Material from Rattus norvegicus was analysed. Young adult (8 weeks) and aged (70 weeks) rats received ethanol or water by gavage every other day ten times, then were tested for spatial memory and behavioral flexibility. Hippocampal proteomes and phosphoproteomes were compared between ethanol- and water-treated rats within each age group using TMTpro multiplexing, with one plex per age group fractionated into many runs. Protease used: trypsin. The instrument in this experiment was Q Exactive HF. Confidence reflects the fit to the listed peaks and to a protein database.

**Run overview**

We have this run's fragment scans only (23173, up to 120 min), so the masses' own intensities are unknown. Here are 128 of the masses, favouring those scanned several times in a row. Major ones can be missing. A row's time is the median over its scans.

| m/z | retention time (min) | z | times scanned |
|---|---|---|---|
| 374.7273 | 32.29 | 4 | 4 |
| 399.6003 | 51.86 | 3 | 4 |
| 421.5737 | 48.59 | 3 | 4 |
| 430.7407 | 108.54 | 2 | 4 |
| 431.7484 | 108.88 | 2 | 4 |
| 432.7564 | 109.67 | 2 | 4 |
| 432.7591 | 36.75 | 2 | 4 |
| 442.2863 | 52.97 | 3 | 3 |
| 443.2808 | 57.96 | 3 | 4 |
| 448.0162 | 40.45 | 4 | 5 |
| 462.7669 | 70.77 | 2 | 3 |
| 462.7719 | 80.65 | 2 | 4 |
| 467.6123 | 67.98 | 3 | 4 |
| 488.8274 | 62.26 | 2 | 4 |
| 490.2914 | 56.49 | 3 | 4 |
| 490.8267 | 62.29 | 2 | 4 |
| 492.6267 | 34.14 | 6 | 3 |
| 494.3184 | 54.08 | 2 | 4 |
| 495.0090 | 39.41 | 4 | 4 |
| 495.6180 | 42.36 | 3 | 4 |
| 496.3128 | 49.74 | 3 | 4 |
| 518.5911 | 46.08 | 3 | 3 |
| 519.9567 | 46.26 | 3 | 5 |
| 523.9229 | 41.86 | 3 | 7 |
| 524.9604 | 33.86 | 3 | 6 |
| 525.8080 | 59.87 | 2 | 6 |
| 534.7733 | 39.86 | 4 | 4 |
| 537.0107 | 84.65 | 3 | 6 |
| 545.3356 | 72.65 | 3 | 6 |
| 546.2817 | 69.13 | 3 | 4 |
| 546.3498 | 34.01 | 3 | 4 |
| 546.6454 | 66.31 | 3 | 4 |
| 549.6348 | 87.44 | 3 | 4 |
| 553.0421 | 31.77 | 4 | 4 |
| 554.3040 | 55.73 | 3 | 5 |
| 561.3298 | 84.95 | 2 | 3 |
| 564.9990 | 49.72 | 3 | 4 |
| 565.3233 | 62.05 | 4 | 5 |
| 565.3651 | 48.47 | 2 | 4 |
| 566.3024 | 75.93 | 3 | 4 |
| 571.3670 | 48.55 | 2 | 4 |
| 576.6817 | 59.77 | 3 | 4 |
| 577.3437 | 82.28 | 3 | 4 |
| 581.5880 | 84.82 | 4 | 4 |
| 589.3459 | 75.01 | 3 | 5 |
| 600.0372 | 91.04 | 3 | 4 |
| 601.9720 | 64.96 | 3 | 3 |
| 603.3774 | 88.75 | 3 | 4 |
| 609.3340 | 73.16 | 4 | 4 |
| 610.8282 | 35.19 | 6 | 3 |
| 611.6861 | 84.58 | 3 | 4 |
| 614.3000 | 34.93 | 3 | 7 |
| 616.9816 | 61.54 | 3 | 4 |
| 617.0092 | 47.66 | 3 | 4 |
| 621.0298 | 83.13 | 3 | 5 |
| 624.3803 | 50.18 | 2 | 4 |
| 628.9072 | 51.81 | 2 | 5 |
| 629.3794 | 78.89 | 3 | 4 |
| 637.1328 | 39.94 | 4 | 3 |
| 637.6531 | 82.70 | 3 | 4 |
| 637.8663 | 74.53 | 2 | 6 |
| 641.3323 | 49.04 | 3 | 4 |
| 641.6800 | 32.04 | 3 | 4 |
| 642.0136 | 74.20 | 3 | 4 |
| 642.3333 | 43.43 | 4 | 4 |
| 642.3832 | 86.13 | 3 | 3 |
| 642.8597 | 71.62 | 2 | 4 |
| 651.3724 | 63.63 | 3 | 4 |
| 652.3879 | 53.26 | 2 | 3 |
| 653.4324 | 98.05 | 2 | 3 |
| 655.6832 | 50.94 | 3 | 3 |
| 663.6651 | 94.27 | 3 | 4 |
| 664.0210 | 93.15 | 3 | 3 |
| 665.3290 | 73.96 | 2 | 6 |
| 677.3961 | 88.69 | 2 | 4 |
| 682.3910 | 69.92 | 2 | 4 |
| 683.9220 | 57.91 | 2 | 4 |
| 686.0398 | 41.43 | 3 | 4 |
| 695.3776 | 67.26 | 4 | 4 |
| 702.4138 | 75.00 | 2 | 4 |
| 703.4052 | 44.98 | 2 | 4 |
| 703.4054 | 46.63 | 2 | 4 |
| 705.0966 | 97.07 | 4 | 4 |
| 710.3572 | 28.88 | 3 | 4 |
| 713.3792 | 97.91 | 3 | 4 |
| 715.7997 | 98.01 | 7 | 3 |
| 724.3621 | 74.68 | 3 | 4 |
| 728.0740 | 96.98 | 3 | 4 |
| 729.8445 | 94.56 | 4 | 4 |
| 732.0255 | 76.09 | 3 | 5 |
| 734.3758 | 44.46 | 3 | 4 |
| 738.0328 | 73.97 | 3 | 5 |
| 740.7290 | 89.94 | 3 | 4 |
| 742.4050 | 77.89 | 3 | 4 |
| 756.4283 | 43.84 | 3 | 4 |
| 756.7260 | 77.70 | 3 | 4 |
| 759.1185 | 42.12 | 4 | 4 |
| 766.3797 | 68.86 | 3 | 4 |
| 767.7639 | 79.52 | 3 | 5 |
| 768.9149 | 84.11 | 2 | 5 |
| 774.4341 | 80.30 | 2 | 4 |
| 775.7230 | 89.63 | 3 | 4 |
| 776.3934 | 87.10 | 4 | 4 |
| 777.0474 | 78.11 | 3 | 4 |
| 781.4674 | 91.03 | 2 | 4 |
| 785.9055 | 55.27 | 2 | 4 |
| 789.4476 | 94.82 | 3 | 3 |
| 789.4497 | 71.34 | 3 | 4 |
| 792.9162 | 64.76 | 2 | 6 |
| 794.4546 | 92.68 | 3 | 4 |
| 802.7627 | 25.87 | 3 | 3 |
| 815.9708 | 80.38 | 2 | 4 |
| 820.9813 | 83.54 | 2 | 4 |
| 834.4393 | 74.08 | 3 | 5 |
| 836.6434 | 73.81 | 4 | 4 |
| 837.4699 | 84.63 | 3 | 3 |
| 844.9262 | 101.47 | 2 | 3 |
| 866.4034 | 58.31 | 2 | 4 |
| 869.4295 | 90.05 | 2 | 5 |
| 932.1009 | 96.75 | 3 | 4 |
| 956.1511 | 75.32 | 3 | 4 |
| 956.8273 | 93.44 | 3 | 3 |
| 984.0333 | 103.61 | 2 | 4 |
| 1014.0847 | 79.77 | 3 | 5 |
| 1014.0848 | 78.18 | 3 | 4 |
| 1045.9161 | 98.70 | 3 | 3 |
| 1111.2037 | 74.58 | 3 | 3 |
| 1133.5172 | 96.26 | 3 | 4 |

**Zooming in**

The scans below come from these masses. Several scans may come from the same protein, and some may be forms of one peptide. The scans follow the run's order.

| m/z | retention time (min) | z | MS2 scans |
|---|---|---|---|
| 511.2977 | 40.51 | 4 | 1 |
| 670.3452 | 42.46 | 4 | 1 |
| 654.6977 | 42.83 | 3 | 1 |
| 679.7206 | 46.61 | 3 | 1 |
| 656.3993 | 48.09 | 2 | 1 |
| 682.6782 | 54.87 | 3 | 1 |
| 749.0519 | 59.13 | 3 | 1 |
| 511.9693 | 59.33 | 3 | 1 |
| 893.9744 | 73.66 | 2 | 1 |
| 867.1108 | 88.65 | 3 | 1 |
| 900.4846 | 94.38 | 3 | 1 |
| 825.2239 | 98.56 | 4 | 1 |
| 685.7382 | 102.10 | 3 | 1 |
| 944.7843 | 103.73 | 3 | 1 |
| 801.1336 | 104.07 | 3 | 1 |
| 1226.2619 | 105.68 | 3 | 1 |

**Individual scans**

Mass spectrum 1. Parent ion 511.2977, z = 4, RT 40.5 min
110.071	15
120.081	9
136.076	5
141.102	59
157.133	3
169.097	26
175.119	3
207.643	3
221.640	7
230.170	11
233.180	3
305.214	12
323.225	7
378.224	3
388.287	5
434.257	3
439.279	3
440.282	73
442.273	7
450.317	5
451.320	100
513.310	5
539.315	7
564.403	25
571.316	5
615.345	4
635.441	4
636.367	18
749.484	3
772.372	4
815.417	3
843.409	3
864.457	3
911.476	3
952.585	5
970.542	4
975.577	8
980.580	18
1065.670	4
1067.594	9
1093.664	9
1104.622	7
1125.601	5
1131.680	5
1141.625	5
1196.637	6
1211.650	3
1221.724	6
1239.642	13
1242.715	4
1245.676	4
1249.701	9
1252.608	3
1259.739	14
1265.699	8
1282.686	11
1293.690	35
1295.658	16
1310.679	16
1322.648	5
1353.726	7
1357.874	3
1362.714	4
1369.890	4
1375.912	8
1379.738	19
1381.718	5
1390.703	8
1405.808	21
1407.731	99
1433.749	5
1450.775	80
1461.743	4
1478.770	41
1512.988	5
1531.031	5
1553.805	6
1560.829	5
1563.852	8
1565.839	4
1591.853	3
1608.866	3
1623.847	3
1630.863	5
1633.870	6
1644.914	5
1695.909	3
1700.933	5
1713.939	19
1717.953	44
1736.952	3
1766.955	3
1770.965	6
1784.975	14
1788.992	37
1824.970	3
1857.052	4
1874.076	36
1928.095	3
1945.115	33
Fragment annotation:
  120.081 immonium F
  136.076 immonium Y
  305.214 cleaved tag
  451.320 y_1
  564.403 y_2
  635.441 y_3
  636.367 b_3
  749.484 y_4
  975.577 y_6
  1067.594 b_6
  1131.680 y_7
  1242.715 y_8-NH3
  1259.739 y_8
  1265.699 a_8
  1293.690 b_8
  1379.738 a_9
  1390.703 b_9-NH3
  1407.731 b_9
  1450.775 a_10
  1461.743 b_10-NH3
  1478.770 b_10
  1563.852 a_11
  1591.853 b_11
First choice: [+304.2071]-PAYFQRPENALK[+304.2071] 0.99
From: Eukaryotic translation initiation factor 3 subunit A (Eif3a, Q1JU68)

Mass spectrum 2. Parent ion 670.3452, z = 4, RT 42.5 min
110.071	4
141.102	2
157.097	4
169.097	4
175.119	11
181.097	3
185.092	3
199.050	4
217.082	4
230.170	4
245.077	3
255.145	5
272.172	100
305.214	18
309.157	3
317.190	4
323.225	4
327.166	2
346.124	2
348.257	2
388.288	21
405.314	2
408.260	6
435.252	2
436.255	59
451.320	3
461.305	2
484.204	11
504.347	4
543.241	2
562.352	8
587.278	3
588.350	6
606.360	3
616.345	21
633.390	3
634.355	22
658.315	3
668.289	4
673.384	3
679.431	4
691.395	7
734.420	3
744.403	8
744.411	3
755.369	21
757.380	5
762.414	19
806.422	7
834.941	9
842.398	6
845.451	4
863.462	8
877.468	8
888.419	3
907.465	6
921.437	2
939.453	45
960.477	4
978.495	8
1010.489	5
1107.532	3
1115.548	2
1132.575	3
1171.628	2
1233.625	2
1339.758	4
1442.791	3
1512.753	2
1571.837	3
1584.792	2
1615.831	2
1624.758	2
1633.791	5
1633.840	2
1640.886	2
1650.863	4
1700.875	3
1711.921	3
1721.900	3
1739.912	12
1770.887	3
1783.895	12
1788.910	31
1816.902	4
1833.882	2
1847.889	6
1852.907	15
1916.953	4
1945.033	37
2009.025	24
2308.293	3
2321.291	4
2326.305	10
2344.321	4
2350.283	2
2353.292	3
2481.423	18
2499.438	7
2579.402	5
Fragment annotation:
  141.102 internal AP-CO
  157.097 internal PS-CO
  169.097 internal AP
  175.119 y_1
  185.092 internal PS
  217.082 internal TD
  245.077 internal DE
  255.145 y_2-NH3
  272.172 y_2
  305.214 cleaved tag
  309.157 internal PTQ-H2O
  327.166 internal PTQ
  346.124 internal TDE
  408.260 a_1
  436.255 b_1
  484.204 internal PAAED
  504.347 internal K[+304.2071]A
  543.241 internal PTQTD
  562.352 internal EK[+304.2071]
  587.278 y_5
  606.360 a_3
  616.345 b_3-H2O
  633.390 internal EK[+304.2071]A
  634.355 b_3
  658.315 y_6
  673.384 internal EEK[+304.2071]-H2O
  691.395 internal EEK[+304.2071]
  734.420 a_4
  744.403 b_4-H2O
  755.369 y_7
  762.414 b_4
  806.422 internal DEEK[+304.2071]
  834.941 b_9++
  842.398 y_8
  845.451 b_5-H2O
  863.462 b_5
  921.437 y_9-H2O
  939.453 y_9
  960.477 b_6-H2O
  978.495 b_6
  1010.489 y_10
  1107.532 b_7
  1442.791 y_11
  1571.837 y_12
  1650.863 b_9-H2O
  1700.875 y_13
  1711.921 a_10
  1721.900 b_10-H2O
  1739.912 b_10
  1916.953 y_15
First choice: [+304.2071]-MPTQTDEEK[+304.2071]APSPAAEDPR 0.99
From: Metastasis associated 1 family, member 3 (Mta3, A0A0G2JTK6)

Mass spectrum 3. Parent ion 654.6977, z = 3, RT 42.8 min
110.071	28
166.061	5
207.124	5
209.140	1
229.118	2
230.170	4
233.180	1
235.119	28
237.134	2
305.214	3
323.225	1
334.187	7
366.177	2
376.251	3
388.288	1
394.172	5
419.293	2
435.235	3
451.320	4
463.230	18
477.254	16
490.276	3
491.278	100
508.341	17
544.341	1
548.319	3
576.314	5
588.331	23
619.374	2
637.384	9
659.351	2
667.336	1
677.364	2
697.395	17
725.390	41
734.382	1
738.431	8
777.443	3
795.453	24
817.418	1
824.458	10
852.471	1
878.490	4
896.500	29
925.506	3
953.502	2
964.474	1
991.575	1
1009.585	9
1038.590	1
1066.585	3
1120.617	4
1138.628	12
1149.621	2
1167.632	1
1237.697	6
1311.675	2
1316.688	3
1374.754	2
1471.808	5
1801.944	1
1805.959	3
Fragment annotation:
  110.071 immonium H
  207.124 internal PH-CO
  209.140 internal HV-CO
  229.118 internal VE
  235.119 internal PH
  237.134 internal HV
  305.214 cleaved tag
  334.187 internal PHV
  366.177 internal HVE
  376.251 b_1
  451.320 y_1
  463.230 internal PHVE
  477.254 b_6++
  491.278 b_2
  508.341 y_2
  576.314 internal PHVEI
  588.331 b_3
  619.374 y_3-H2O
  637.384 y_3
  677.364 internal PHVEIT
  697.395 a_4
  725.390 b_4
  738.431 y_4
  777.443 y_5-H2O
  795.453 y_5
  824.458 b_5
  878.490 y_6-H2O
  896.500 y_6
  925.506 a_6
  953.502 b_6
  991.575 y_7-H2O
  1009.585 y_7
  1038.590 a_7
  1066.585 b_7
  1120.617 y_8-H2O
  1138.628 y_8
  1149.621 b_8-H2O
  1167.632 b_8
  1237.697 y_9
  1374.754 y_10
  1471.808 y_11
First choice: [+304.2071]-ADPHVEITGTEGK[+304.2071] 0.99
From: Deoxynucleoside triphosphate triphosphohydrolase SAMHD1 (Samhd1, D3Z898)

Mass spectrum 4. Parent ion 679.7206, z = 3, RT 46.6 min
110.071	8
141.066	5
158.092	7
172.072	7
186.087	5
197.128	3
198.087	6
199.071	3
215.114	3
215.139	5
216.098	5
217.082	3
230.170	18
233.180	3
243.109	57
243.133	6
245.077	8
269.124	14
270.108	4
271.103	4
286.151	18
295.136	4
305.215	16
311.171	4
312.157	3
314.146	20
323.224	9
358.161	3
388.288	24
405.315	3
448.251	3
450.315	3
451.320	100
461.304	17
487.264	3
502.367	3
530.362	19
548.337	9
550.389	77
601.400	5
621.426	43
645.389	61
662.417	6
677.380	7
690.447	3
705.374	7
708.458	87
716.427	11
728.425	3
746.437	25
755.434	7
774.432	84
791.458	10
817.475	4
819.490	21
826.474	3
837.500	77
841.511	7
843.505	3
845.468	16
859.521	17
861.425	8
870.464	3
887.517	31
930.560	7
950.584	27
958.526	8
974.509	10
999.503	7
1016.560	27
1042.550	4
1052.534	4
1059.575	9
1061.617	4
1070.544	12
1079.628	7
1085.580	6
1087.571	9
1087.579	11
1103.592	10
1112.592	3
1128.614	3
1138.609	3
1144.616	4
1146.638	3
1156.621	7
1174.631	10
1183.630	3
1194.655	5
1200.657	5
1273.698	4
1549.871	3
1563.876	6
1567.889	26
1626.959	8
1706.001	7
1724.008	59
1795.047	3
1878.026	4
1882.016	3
Fragment annotation:
  158.092 internal NA-CO
  172.072 internal GN
  186.087 internal NA
  199.071 internal ES-H2O
  215.114 a_3
  215.139 internal EI-CO
  217.082 internal ES
  243.109 b_3
  243.133 internal EI
  245.077 internal DE
  286.151 a_4
  305.215 cleaved tag
  314.146 b_4
  358.161 internal DEI
  451.320 y_1
  502.367 internal PK[+304.2071]-CO
  530.362 internal PK[+304.2071]
  548.337 internal K[+304.2071]D
  550.389 y_2
  601.400 internal APK[+304.2071]
  621.426 y_3
  645.389 internal PK[+304.2071]D
  677.380 internal K[+304.2071]DE
  690.447 y_4-H2O
  708.458 y_4
  716.427 internal APK[+304.2071]D
  774.432 internal PK[+304.2071]DE
  819.490 y_5-H2O
  826.474 b_6-NH3
  837.500 y_5
  843.505 b_6
  887.517 internal PK[+304.2071]DEI
  950.584 y_6
  958.526 b_7
  1016.560 internal PK[+304.2071]DEIE
  1059.575 a_8
  1061.617 y_7-H2O
  1070.544 b_8-NH3
  1079.628 y_7
  1087.571 b_8
  1183.630 b_9-NH3
  1194.655 y_8
  1200.657 b_9
  1626.959 y_9
  1706.001 y_10-H2O
  1724.008 y_10
  1795.047 y_11
First choice: AGNAPK[+304.2071]DEIESAVK[+304.2071] 0.99
From: Tryptophan--tRNA ligase, cytoplasmic (Wars1, Q6P7B0)

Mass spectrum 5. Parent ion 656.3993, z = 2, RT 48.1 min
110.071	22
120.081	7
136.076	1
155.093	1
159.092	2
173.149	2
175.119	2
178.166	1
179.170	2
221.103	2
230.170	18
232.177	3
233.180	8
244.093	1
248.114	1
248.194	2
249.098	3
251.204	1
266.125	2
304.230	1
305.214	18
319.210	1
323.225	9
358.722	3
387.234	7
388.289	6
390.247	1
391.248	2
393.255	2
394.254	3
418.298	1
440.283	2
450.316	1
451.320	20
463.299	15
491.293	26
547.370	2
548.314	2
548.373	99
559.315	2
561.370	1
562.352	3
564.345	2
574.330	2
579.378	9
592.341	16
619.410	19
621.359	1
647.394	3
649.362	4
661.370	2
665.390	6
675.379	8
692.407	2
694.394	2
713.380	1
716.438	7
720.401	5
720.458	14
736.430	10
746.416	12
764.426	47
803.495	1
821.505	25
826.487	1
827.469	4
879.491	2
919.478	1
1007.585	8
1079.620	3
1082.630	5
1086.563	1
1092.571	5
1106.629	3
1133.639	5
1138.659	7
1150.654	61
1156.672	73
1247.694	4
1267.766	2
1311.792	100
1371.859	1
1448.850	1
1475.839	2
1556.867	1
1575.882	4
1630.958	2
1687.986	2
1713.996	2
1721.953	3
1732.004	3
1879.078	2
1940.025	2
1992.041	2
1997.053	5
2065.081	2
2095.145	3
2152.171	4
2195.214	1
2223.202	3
Fragment annotation: no ion series assigned
First choice: no confident match

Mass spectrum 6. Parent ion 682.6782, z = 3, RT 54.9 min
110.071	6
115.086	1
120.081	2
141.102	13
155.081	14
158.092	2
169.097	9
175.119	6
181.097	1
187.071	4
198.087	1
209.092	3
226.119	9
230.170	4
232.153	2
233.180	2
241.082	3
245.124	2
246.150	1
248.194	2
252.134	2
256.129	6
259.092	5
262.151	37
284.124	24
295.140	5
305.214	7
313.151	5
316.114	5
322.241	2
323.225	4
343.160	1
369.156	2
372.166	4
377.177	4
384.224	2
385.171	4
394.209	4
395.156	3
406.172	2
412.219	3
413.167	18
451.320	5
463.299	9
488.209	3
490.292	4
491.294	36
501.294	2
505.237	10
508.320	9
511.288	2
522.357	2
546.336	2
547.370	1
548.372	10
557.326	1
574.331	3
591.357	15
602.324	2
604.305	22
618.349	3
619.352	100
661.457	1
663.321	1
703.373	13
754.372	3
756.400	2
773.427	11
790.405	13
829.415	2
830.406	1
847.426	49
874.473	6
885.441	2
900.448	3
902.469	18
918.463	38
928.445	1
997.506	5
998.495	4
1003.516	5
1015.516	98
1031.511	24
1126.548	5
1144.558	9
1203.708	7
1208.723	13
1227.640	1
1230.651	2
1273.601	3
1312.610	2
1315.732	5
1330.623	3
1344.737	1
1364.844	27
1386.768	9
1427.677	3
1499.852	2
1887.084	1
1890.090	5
Fragment annotation:
  141.102 internal PA-CO
  155.081 internal PG
  158.092 y_1-NH3
  169.097 internal PA
  175.119 y_1
  187.071 internal GE
  226.119 internal QP
  241.082 internal EE-H2O
  245.124 y_2-NH3
  259.092 internal EE
  262.151 y_2
  284.124 internal PGE
  305.214 cleaved tag
  313.151 internal PAGS
  316.114 internal GEE
  343.160 internal VQD
  377.177 y_3
  412.219 internal PAGSV
  413.167 internal PGEE
  463.299 a_1
  488.209 y_4-NH3
  491.294 b_1
  505.237 y_4
  511.288 internal PAGSVV
  591.357 a_2
  602.324 b_2-NH3
  604.305 y_5
  619.352 b_2
  703.373 y_6
  756.400 b_4-NH3
  773.427 b_4
  790.405 y_7
  829.415 y_8-H2O
  830.406 y_8-NH3
  847.426 y_8
  874.473 a_5
  885.441 b_5-NH3
  900.448 y_9-H2O
  902.469 b_5
  918.463 y_9
  997.506 y_10-H2O
  998.495 y_10-NH3
  1003.516 a_6
  1015.516 y_10
  1031.511 b_6
  1126.548 y_11-H2O
  1144.558 y_11
  1273.601 y_12
  1312.610 y_13-H2O
  1330.623 y_13
  1427.677 y_14
First choice: [+304.2071]-WQPGEEPAGSVVQDSR 0.99
From: Ubiquitin carboxyl-terminal hydrolase (Uchl5, A6ICP4)

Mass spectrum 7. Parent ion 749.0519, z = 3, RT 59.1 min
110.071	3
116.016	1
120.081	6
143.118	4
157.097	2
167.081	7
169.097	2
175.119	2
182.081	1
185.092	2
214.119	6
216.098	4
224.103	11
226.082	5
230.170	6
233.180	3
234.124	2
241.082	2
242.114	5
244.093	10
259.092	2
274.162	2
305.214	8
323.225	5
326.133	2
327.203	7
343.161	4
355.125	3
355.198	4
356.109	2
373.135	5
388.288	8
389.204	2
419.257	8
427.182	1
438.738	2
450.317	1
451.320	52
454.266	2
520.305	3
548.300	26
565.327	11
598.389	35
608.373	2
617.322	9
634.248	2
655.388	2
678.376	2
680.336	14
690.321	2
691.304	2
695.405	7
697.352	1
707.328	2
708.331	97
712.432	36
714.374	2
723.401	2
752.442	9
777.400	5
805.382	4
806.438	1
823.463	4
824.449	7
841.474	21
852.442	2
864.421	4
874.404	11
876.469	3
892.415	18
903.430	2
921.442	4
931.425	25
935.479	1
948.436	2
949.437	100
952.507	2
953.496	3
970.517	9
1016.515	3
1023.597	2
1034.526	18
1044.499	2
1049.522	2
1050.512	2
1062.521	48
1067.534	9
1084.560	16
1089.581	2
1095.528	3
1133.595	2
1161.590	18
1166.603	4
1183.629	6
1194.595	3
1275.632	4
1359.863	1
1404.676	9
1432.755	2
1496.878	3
Fragment annotation:
  120.081 immonium F
  157.097 internal PS-CO
  167.081 internal PS-H2O
  185.092 internal PS
  214.119 internal VN
  216.098 internal NE-CO
  224.103 internal PSG-H2O
  226.082 internal NE-H2O
  241.082 internal EE-H2O
  242.114 internal PSG
  244.093 internal NE
  259.092 internal EE
  305.214 cleaved tag
  327.203 internal IVN
  343.161 internal VNE
  355.125 internal NEE-H2O
  355.198 internal PSGI
  373.135 internal NEE
  419.257 b_1
  451.320 y_1
  454.266 internal PSGIV
  520.305 a_2
  548.300 b_2
  598.389 y_2
  680.336 a_3
  690.321 b_3-H2O
  691.304 b_3-NH3
  695.405 y_3-NH3
  708.331 b_3
  712.432 y_3
  805.382 b_4
  823.463 y_4-H2O
  824.449 y_4-NH3
  841.474 y_4
  864.421 a_5
  874.404 b_5-H2O
  892.415 b_5
  921.442 a_6
  931.425 b_6-H2O
  949.437 b_6
  952.507 y_5-H2O
  953.496 y_5-NH3
  970.517 y_5
  1034.526 a_7
  1062.521 b_7
  1067.534 y_6-NH3
  1084.560 y_6
  1133.595 a_8
  1161.590 b_8
  1166.603 y_7-NH3
  1183.629 y_7
  1275.632 b_9
  1404.676 b_10
First choice: [+304.2071]-NEC[+57.0215]PSGIVNEENFK[+304.2071] 0.99
From: A-type potassium channel modulatory protein KCNIP2 (Kcnip2, Q9JM59)

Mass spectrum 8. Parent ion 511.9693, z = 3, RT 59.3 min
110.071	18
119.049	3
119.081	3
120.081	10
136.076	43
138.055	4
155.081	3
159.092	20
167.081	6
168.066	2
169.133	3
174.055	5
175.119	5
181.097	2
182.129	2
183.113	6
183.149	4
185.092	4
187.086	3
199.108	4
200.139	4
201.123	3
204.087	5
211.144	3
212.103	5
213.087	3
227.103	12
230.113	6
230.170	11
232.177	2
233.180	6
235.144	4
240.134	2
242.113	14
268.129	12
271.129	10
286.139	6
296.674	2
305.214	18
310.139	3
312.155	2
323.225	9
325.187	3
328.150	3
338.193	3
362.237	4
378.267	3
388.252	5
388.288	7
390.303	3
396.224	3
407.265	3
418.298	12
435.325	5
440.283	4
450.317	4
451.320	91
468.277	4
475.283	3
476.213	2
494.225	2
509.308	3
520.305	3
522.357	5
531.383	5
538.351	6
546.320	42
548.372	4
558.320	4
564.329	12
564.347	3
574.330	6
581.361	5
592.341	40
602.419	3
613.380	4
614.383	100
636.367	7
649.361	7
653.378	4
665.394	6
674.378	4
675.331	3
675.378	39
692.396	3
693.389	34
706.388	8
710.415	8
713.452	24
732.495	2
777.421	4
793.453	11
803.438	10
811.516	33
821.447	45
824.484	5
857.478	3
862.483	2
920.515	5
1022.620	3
Fragment annotation:
  136.076 immonium Y
  159.092 immonium W
  212.103 internal TQ-H2O
  230.113 internal TQ
  305.214 cleaved tag
  378.267 a_1
  451.320 y_1
  564.347 a_2
  574.330 b_2-H2O
  592.341 b_2
  614.383 y_2
  665.394 a_3
  675.378 b_3-H2O
  693.389 b_3
  713.452 y_3
  793.453 a_4
  803.438 b_4-H2O
  821.447 b_4
  824.484 y_4-NH3
  920.515 b_5
First choice: [+304.2071]-TWTQVYK[+304.2071] 0.99
From: DNA topoisomerase 2 (Top2b, A0A8I5Y7L4)

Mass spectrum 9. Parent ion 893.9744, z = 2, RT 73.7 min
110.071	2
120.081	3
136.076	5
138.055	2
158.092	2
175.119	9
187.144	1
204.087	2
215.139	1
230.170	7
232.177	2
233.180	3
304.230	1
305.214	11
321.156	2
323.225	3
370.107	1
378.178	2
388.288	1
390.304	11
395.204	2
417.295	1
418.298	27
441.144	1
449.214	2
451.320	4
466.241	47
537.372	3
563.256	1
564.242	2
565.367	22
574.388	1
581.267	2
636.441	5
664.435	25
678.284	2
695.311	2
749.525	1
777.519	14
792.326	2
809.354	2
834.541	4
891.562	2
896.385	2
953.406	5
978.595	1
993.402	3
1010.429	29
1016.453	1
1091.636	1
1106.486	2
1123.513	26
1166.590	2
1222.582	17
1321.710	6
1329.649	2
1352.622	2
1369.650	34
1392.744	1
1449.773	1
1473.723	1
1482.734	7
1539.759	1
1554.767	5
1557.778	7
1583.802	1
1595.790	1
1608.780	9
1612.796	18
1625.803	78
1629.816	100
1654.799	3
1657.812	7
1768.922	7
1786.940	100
Fragment annotation:
  120.081 immonium F
  136.076 immonium Y
  158.092 y_1-NH3
  175.119 y_1
  305.214 cleaved tag
  321.156 y_2-NH3
  378.178 y_3-NH3
  390.304 a_1
  395.204 y_3
  418.298 b_1
  449.214 y_4-NH3
  466.241 y_4
  537.372 a_2
  563.256 y_5-H2O
  564.242 y_5-NH3
  565.367 b_2
  581.267 y_5
  636.441 a_3
  664.435 b_3
  678.284 y_6-NH3
  695.311 y_6
  749.525 a_4
  777.519 b_4
  792.326 y_7-NH3
  809.354 y_7
  834.541 b_5
  891.562 b_6
  896.385 y_8
  953.406 y_9
  978.595 b_7
  993.402 y_10-NH3
  1010.429 y_10
  1106.486 y_11-NH3
  1123.513 y_11
  1222.582 y_12
  1321.710 b_10
  1352.622 y_13-NH3
  1369.650 y_13
  1392.744 b_11
  1449.773 b_12
  1595.790 b_13-NH3
  1786.940 precursor
First choice: [+304.2071]-LFVIGGSNNDAGYR 0.99
From: Kelch-like protein 22 (Klhl22, D3ZZC3)

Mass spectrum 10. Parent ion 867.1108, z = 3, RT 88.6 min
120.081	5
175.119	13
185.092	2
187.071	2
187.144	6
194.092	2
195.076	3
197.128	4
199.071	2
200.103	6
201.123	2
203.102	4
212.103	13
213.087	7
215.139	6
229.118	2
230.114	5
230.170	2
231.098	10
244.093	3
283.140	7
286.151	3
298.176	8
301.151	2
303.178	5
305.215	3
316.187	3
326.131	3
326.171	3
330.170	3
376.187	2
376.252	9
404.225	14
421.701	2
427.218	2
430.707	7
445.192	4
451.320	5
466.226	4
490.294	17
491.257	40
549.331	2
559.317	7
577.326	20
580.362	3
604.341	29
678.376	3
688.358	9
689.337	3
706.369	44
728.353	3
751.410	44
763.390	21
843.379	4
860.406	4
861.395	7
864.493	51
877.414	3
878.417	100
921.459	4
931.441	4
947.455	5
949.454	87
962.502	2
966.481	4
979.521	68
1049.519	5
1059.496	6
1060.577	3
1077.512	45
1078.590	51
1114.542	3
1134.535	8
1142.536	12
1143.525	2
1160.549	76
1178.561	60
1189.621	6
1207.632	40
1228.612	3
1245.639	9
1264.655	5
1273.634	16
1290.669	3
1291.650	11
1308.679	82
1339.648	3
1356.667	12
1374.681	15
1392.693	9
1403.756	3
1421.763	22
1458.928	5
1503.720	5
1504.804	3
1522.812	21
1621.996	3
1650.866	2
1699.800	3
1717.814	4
Fragment annotation:
  120.081 immonium F
  175.119 y_1
  187.071 internal EG
  187.144 internal TL-CO
  197.128 internal TL-H2O
  200.103 internal AQ
  201.123 internal IS
  203.102 internal TE-CO
  212.103 internal QT-H2O
  213.087 internal TE-H2O
  215.139 internal TL
  229.118 internal EV
  230.114 internal QT
  231.098 internal TE
  244.093 internal GDA
  283.140 internal AQT-H2O
  286.151 y_2-NH3
  298.176 internal TLT-H2O
  301.151 internal AQT
  303.178 y_2
  305.215 cleaved tag
  316.187 internal TLT
  376.187 internal DLF
  376.252 b_1
  404.225 y_3
  445.192 internal TEVD
  490.294 b_2
  491.257 y_4
  549.331 a_3
  559.317 b_3-H2O
  577.326 b_3
  604.341 y_5
  678.376 a_4
  688.358 b_4-H2O
  689.337 b_4-NH3
  706.369 b_4
  751.410 y_6
  763.390 b_5
  860.406 b_6-H2O
  861.395 b_6-NH3
  864.493 y_7
  878.417 b_6
  921.459 a_7
  931.441 b_7-H2O
  949.454 b_7
  962.502 y_8-NH3
  979.521 y_8
  1049.519 a_8
  1059.496 b_8-H2O
  1060.577 y_9-H2O
  1077.512 b_8
  1078.590 y_9
  1160.549 b_9-H2O
  1178.561 b_9
  1189.621 y_10-H2O
  1207.632 y_10
  1273.634 b_10-H2O
  1290.669 y_11-H2O
  1291.650 b_10
  1308.679 y_11
  1374.681 b_11-H2O
  1392.693 b_11
  1403.756 y_12-H2O
  1421.763 y_12
  1503.720 b_12-H2O
  1504.804 y_13-H2O
  1522.812 y_13
  1650.866 y_14
  1717.814 b_14-H2O
First choice: [+304.2071]-ANSEGDAQTLTEVDLFISTQR 0.99
From: Amyloid-beta A4 precursor protein-binding family A member 2 (Apba2, O35431)

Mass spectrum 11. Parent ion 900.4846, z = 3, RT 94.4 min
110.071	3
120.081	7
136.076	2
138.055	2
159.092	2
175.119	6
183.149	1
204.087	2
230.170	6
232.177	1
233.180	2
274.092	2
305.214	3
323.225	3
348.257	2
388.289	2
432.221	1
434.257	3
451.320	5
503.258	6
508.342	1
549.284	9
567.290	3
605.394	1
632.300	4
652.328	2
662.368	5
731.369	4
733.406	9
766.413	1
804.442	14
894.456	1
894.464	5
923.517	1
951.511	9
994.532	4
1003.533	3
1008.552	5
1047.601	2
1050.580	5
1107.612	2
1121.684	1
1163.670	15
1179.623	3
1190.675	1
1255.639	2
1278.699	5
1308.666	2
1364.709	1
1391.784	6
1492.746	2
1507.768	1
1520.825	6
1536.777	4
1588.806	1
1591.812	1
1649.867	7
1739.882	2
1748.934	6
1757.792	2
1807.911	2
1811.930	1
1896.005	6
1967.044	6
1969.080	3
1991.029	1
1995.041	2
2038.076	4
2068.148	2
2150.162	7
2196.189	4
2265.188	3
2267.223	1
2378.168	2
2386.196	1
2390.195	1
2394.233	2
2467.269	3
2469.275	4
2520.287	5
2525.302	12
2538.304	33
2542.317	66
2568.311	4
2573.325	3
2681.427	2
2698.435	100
Fragment annotation:
  120.081 immonium F
  175.119 y_1
  305.214 cleaved tag
  432.221 y_3
  434.257 b_1
  503.258 y_4
  549.284 b_2
  632.300 y_5
  662.368 b_3
  731.369 y_6
  733.406 b_4
  804.442 b_5
  923.517 a_6
  951.511 b_6
  1050.580 b_7
  1163.670 y_7
  1179.623 b_8
  1278.699 y_8
  1308.666 b_9
  1391.784 y_9
  1520.825 y_10
  1536.777 b_11
  1649.867 y_11
  1748.934 y_12
  1896.005 y_13
  1967.044 y_14
  1969.080 b_12
  2038.076 y_15
  2068.148 b_13
First choice: [+304.2071]-EDLAAFVEELDK[+304.2071]VEAQER 0.99
From: DNA topoisomerase 2 (Top2b, A0A8I5Y7L4)

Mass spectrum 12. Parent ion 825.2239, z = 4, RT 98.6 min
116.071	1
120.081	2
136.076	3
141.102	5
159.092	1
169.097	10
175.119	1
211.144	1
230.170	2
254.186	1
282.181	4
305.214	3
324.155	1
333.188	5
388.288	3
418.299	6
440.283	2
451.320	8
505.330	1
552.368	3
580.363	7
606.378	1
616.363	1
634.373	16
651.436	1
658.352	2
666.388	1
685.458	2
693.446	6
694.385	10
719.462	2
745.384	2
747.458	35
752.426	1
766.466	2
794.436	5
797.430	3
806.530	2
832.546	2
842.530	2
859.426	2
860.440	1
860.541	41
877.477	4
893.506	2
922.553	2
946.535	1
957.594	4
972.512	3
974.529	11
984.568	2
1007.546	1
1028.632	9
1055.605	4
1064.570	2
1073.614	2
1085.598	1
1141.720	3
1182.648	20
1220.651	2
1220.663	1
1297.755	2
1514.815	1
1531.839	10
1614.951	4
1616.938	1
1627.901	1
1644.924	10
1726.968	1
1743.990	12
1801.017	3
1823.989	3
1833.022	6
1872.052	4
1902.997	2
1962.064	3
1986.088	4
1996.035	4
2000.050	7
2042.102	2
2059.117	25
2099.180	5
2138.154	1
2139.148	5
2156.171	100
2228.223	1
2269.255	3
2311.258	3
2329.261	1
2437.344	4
Fragment annotation:
  141.102 internal PA-CO
  169.097 internal PA
  175.119 y_1
  211.144 internal LP
  282.181 internal LPA
  305.214 cleaved tag
  324.155 internal PPE
  333.188 y_3
  418.299 b_1
  505.330 b_2
  606.378 a_3
  616.363 b_3-H2O
  634.373 b_3
  658.352 y_6
  719.462 a_4
  745.384 y_7
  747.458 b_4
  832.546 a_5
  842.530 b_5-H2O
  859.426 y_8
  860.541 b_5
  877.477 internal PESMK[+304.2071]
  957.594 b_6
  972.512 y_9
  974.529 internal PPESMK[+304.2071]
  1028.632 b_7
  1085.598 y_10
  1141.720 b_8
  1182.648 y_11
  1614.951 y_12
  1833.022 y_14
  1962.064 y_15
  2042.102 y_16-NH3
  2059.117 y_16
  2138.154 y_17-H2O
  2139.148 y_17-NH3
  2156.171 y_17
  2269.255 y_18
  2437.344 y_20
First choice: [+304.2071]-ISELLPALPPESMK[+304.2071]PLLNSPLDASR with an M+1 precursor 0.99
From: Family with sequence similarity 98, member C (Fam98c, F1LQ27)

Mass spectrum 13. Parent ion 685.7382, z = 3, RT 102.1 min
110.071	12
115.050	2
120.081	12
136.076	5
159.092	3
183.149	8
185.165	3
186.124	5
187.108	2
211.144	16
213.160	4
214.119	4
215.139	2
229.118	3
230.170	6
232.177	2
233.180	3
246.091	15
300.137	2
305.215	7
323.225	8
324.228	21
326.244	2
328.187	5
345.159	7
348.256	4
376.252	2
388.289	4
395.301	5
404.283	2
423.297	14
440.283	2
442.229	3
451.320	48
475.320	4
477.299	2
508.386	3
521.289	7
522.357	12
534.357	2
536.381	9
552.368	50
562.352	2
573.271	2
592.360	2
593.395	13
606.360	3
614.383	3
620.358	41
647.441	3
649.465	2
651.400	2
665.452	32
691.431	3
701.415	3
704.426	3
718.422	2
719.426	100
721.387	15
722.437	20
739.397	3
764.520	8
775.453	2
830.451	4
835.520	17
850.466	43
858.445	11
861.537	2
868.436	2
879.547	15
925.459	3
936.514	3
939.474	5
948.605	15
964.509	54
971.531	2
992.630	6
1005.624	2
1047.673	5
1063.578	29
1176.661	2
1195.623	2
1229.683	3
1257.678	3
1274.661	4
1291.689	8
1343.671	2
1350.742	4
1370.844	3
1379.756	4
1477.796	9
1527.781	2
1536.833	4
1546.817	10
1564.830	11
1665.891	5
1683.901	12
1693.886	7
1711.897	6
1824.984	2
Fragment annotation:
  185.165 internal VL-CO
  186.124 internal NV-CO
  213.160 internal VL
  214.119 internal NV
  215.139 internal LT
  229.118 internal EV
  246.091 internal MN
  305.215 cleaved tag
  324.228 y_3-H2O++
  328.187 internal EVV
  345.159 internal VMN
  442.229 internal NVLD
  451.320 y_1
  521.289 b_2
  534.357 y_2-H2O
  552.368 y_2
  592.360 a_3
  620.358 b_3
  647.441 y_3-H2O
  665.452 y_3
  691.431 a_4
  701.415 b_4-H2O
  719.426 b_4
  764.520 y_4
  850.466 b_5
  861.537 y_5-H2O
  879.547 y_5
  936.514 a_6
  964.509 b_6
  992.630 y_6
  1063.578 b_7
  1176.661 b_8
  1274.661 b_9-NH3
  1291.689 b_9
First choice: [+304.2071]-SEVVMNVLDVLTK[+304.2071] 0.99
From: Adenylate cyclase type 8 (Adcy8, P40146)

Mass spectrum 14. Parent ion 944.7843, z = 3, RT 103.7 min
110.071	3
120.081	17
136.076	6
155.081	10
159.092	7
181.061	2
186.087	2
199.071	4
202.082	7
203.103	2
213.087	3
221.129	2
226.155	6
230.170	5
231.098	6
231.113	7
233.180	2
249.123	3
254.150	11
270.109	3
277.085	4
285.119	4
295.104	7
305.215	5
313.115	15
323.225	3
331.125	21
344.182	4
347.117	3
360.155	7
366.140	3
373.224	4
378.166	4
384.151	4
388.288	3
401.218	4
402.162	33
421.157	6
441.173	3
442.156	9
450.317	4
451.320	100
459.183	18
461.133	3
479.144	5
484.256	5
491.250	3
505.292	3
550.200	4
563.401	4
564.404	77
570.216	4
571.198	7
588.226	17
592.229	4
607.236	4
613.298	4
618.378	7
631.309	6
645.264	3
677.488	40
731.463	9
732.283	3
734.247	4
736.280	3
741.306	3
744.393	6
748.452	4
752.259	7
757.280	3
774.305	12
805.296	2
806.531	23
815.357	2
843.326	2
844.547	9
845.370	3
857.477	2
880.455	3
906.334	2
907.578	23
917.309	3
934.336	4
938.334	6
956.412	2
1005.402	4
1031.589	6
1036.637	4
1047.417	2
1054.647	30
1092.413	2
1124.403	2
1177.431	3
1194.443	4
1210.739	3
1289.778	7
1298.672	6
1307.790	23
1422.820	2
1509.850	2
Fragment annotation:
  120.081 immonium F
  155.081 internal PG
  159.092 immonium W
  186.087 internal NA
  199.071 b_2-H2O
  202.082 internal SN
  203.103 internal TE-CO
  213.087 internal DP
  221.129 internal FT-CO
  231.098 internal TE
  231.113 internal FT-H2O
  249.123 internal FT
  254.150 internal PGV
  270.109 internal DPG
  277.085 internal M[+15.9949]E
  305.215 cleaved tag
  313.115 b_3-H2O
  331.125 b_3
  344.182 internal TEL
  347.117 internal WC[+57.0215]
  360.155 internal FTE-H2O
  378.166 internal FTE
  384.151 b_4-H2O
  401.218 internal PGVF
  402.162 b_4
  421.157 internal C[+57.0215]LM[+15.9949]
  441.173 b_5-H2O
  442.156 b_5-NH3
  451.320 y_1
  459.183 b_5
  479.144 internal M[+15.9949]ESD
  491.250 internal FTEL
  550.200 internal C[+57.0215]LM[+15.9949]E
  564.404 y_2
  570.216 b_6-H2O
  571.198 b_6-NH3
  588.226 b_6
  607.236 internal WC[+57.0215]LM[+15.9949]
  631.309 internal PGVFTE
  677.488 y_3
  757.280 b_7-NH3
  774.305 b_7
  806.531 y_4
  907.578 y_5
  917.309 b_8-NH3
  934.336 b_8
  1036.637 y_6-H2O
  1047.417 b_9
  1054.647 y_6
  1177.431 b_10-NH3
  1210.739 y_8
  1289.778 y_9-H2O
  1307.790 y_9
  1422.820 y_10
  1509.850 y_11
First choice: [+42.0106]-SSNAGEWC[+57.0215]LM[+15.9949]ESDPGVFTELIK[+304.2071] 0.99
From: Ubiquitin carboxyl-terminal hydrolase (Uchl5, A6ICP4)

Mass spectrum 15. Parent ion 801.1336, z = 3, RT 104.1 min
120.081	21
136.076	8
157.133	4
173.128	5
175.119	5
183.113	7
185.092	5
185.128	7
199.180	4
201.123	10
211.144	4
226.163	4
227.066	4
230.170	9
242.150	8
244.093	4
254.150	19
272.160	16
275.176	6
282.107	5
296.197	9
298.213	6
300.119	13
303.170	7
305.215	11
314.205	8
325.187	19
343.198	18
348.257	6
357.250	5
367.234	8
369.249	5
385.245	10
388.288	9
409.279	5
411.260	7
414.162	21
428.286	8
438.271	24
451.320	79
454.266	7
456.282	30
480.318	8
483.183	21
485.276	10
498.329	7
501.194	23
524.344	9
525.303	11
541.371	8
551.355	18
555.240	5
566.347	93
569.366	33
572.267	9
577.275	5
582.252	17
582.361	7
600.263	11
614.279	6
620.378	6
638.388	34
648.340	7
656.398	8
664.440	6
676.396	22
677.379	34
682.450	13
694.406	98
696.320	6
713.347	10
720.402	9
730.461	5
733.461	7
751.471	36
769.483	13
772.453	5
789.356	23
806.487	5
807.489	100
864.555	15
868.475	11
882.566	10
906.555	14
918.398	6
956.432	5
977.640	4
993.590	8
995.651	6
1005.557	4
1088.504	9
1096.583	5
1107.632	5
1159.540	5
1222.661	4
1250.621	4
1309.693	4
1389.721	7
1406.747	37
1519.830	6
Fragment annotation:
  157.133 internal AL-CO
  173.128 a_2
  183.113 b_2-H2O
  185.092 internal PS
  185.128 internal AL
  201.123 b_2
  211.144 internal LP
  226.163 y_1++
  242.150 internal IQ
  244.093 internal QD
  254.150 b_3-H2O
  272.160 b_3
  282.107 internal PSD-H2O
  296.197 internal LLS-H2O
  298.213 internal LAL
  300.119 internal PSD
  305.215 cleaved tag
  314.205 internal LLS
  343.198 internal SALA
  357.250 a_4
  367.234 b_4-H2O
  369.249 internal ALAL
  385.245 b_4
  411.260 internal SLLP
  414.162 internal PSDN
  428.286 a_5
  438.271 b_5-H2O
  451.320 y_1
  456.282 b_5
  501.194 internal PSDNS
  541.371 a_6
  551.355 b_6-H2O
  566.347 y_2
  569.366 b_6
  600.263 internal PSDNSV
  664.440 b_7-H2O
  676.396 y_3-H2O
  677.379 y_3-NH3
  682.450 b_7
  694.406 y_3
  751.471 b_8-H2O
  769.483 b_8
  807.489 y_4
  864.555 b_9-H2O
  882.566 b_9
  906.555 y_5
  977.640 b_10-H2O
  993.590 y_6
  995.651 b_10
  1107.632 y_7
  1222.661 y_8
  1309.693 y_9
  1389.721 y_10-NH3
  1406.747 y_10
  1519.830 y_11
First choice: LSALALLSLLPSDNSVIQDK[+304.2071] 0.99
From: Importin N-terminal domain-containing protein (Ipo11, A0ABK0LEZ4)

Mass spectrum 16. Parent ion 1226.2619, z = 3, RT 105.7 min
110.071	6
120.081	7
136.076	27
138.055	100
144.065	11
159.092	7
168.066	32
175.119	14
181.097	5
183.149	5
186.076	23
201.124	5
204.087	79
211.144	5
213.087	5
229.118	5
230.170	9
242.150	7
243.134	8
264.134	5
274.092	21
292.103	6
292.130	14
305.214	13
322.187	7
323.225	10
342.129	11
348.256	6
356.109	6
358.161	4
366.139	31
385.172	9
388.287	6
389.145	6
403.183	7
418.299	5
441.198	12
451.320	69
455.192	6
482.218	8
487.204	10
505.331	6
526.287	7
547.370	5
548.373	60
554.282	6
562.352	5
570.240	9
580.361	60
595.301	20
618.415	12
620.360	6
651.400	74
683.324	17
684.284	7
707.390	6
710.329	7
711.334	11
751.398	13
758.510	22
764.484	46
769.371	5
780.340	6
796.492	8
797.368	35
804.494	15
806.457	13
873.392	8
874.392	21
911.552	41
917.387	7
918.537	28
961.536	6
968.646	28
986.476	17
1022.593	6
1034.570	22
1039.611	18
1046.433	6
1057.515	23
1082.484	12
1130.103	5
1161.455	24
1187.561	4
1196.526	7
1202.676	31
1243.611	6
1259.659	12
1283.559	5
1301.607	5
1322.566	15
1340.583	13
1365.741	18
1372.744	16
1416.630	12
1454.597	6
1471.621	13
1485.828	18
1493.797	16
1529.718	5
Fragment annotation:
  120.081 immonium F
  136.076 immonium Y
  183.149 a_2
  211.144 b_2
  305.214 cleaved tag
  342.129 internal PDE
  358.161 internal EVE
  441.198 internal PDEV
  451.320 y_1
  455.192 internal QYY
  487.204 internal LEED
  526.287 a_5
  554.282 b_5
  562.352 y_2-H2O
  570.240 internal PDEVE
  580.361 y_2
  651.400 y_3
  683.324 b_6
  684.284 internal PDEVEN
  764.484 y_4
  769.371 a_7
  780.340 b_7-NH3
  797.368 b_7
  911.552 y_5
  1022.593 y_6-NH3
  1039.611 y_6
  1082.484 b_10
  1196.526 b_11
  1202.676 y_7
  1283.559 b_12
  1322.566 b_13-H2O
  1340.583 b_13
  1365.741 y_8
  1454.597 b_14-NH3
  1471.621 b_14
  1493.797 y_9
First choice: LPDEVENPGMNSGMLEEDLIQYYQFLAEK[+304.2071] 0.99
From: Protein sel-1 homolog 1 (Sel1l, Q80Z70)

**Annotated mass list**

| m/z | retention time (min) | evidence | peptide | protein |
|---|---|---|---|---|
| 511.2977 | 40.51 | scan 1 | [+304.2071]-PAYFQRPENALK[+304.2071] | Eif3a |
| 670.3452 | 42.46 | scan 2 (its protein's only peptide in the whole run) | [+304.2071]-MPTQTDEEK[+304.2071]APSPAAEDPR | Mta3 (rests on one peptide) |
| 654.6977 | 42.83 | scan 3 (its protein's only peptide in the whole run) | [+304.2071]-ADPHVEITGTEGK[+304.2071] | Samhd1 (rests on one peptide) |
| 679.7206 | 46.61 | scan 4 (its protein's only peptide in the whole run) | AGNAPK[+304.2071]DEIESAVK[+304.2071] | Wars1 (rests on one peptide) |
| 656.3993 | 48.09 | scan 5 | unknown | - |
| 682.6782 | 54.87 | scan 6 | [+304.2071]-WQPGEEPAGSVVQDSR | Uchl5 |
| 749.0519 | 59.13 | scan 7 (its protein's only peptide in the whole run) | [+304.2071]-NEC[+57.0215]PSGIVNEENFK[+304.2071] | Kcnip2 (rests on one peptide) |
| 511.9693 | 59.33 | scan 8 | [+304.2071]-TWTQVYK[+304.2071] | Top2b |
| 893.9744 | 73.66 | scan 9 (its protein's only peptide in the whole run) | [+304.2071]-LFVIGGSNNDAGYR | Klhl22 (rests on one peptide) |
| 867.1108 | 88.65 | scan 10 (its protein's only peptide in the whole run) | [+304.2071]-ANSEGDAQTLTEVDLFISTQR | Apba2 (rests on one peptide) |
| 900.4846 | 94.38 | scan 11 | [+304.2071]-EDLAAFVEELDK[+304.2071]VEAQER | Top2b |
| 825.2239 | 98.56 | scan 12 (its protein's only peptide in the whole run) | [+304.2071]-ISELLPALPPESMK[+304.2071]PLLNSPLDASR with an M+1 precursor | Fam98c (rests on one peptide) |
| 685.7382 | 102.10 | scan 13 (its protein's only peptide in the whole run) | [+304.2071]-SEVVMNVLDVLTK[+304.2071] | Adcy8 (rests on one peptide) |
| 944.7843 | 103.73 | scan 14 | [+42.0106]-SSNAGEWC[+57.0215]LM[+15.9949]ESDPGVFTELIK[+304.2071] | Uchl5 |
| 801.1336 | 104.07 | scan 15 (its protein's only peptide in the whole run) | LSALALLSLLPSDNSVIQDK[+304.2071] | Ipo11 (rests on one peptide) |
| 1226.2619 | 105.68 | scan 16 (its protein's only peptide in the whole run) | LPDEVENPGMNSGMLEEDLIQYYQFLAEK[+304.2071] | Sel1l (rests on one peptide) |

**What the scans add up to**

- Scans 6 and 14: 2 peptides of Ubiquitin carboxyl-terminal hydrolase (Uchl5, A6ICP4). These scans cover residues 2-23 and 58-73 of its 329 residues.
- Scans 8 and 11: 2 peptides of DNA topoisomerase 2 (Top2b, A0A8I5Y7L4). These scans cover residues 939-945 and 1175-1192 of its 1614 residues.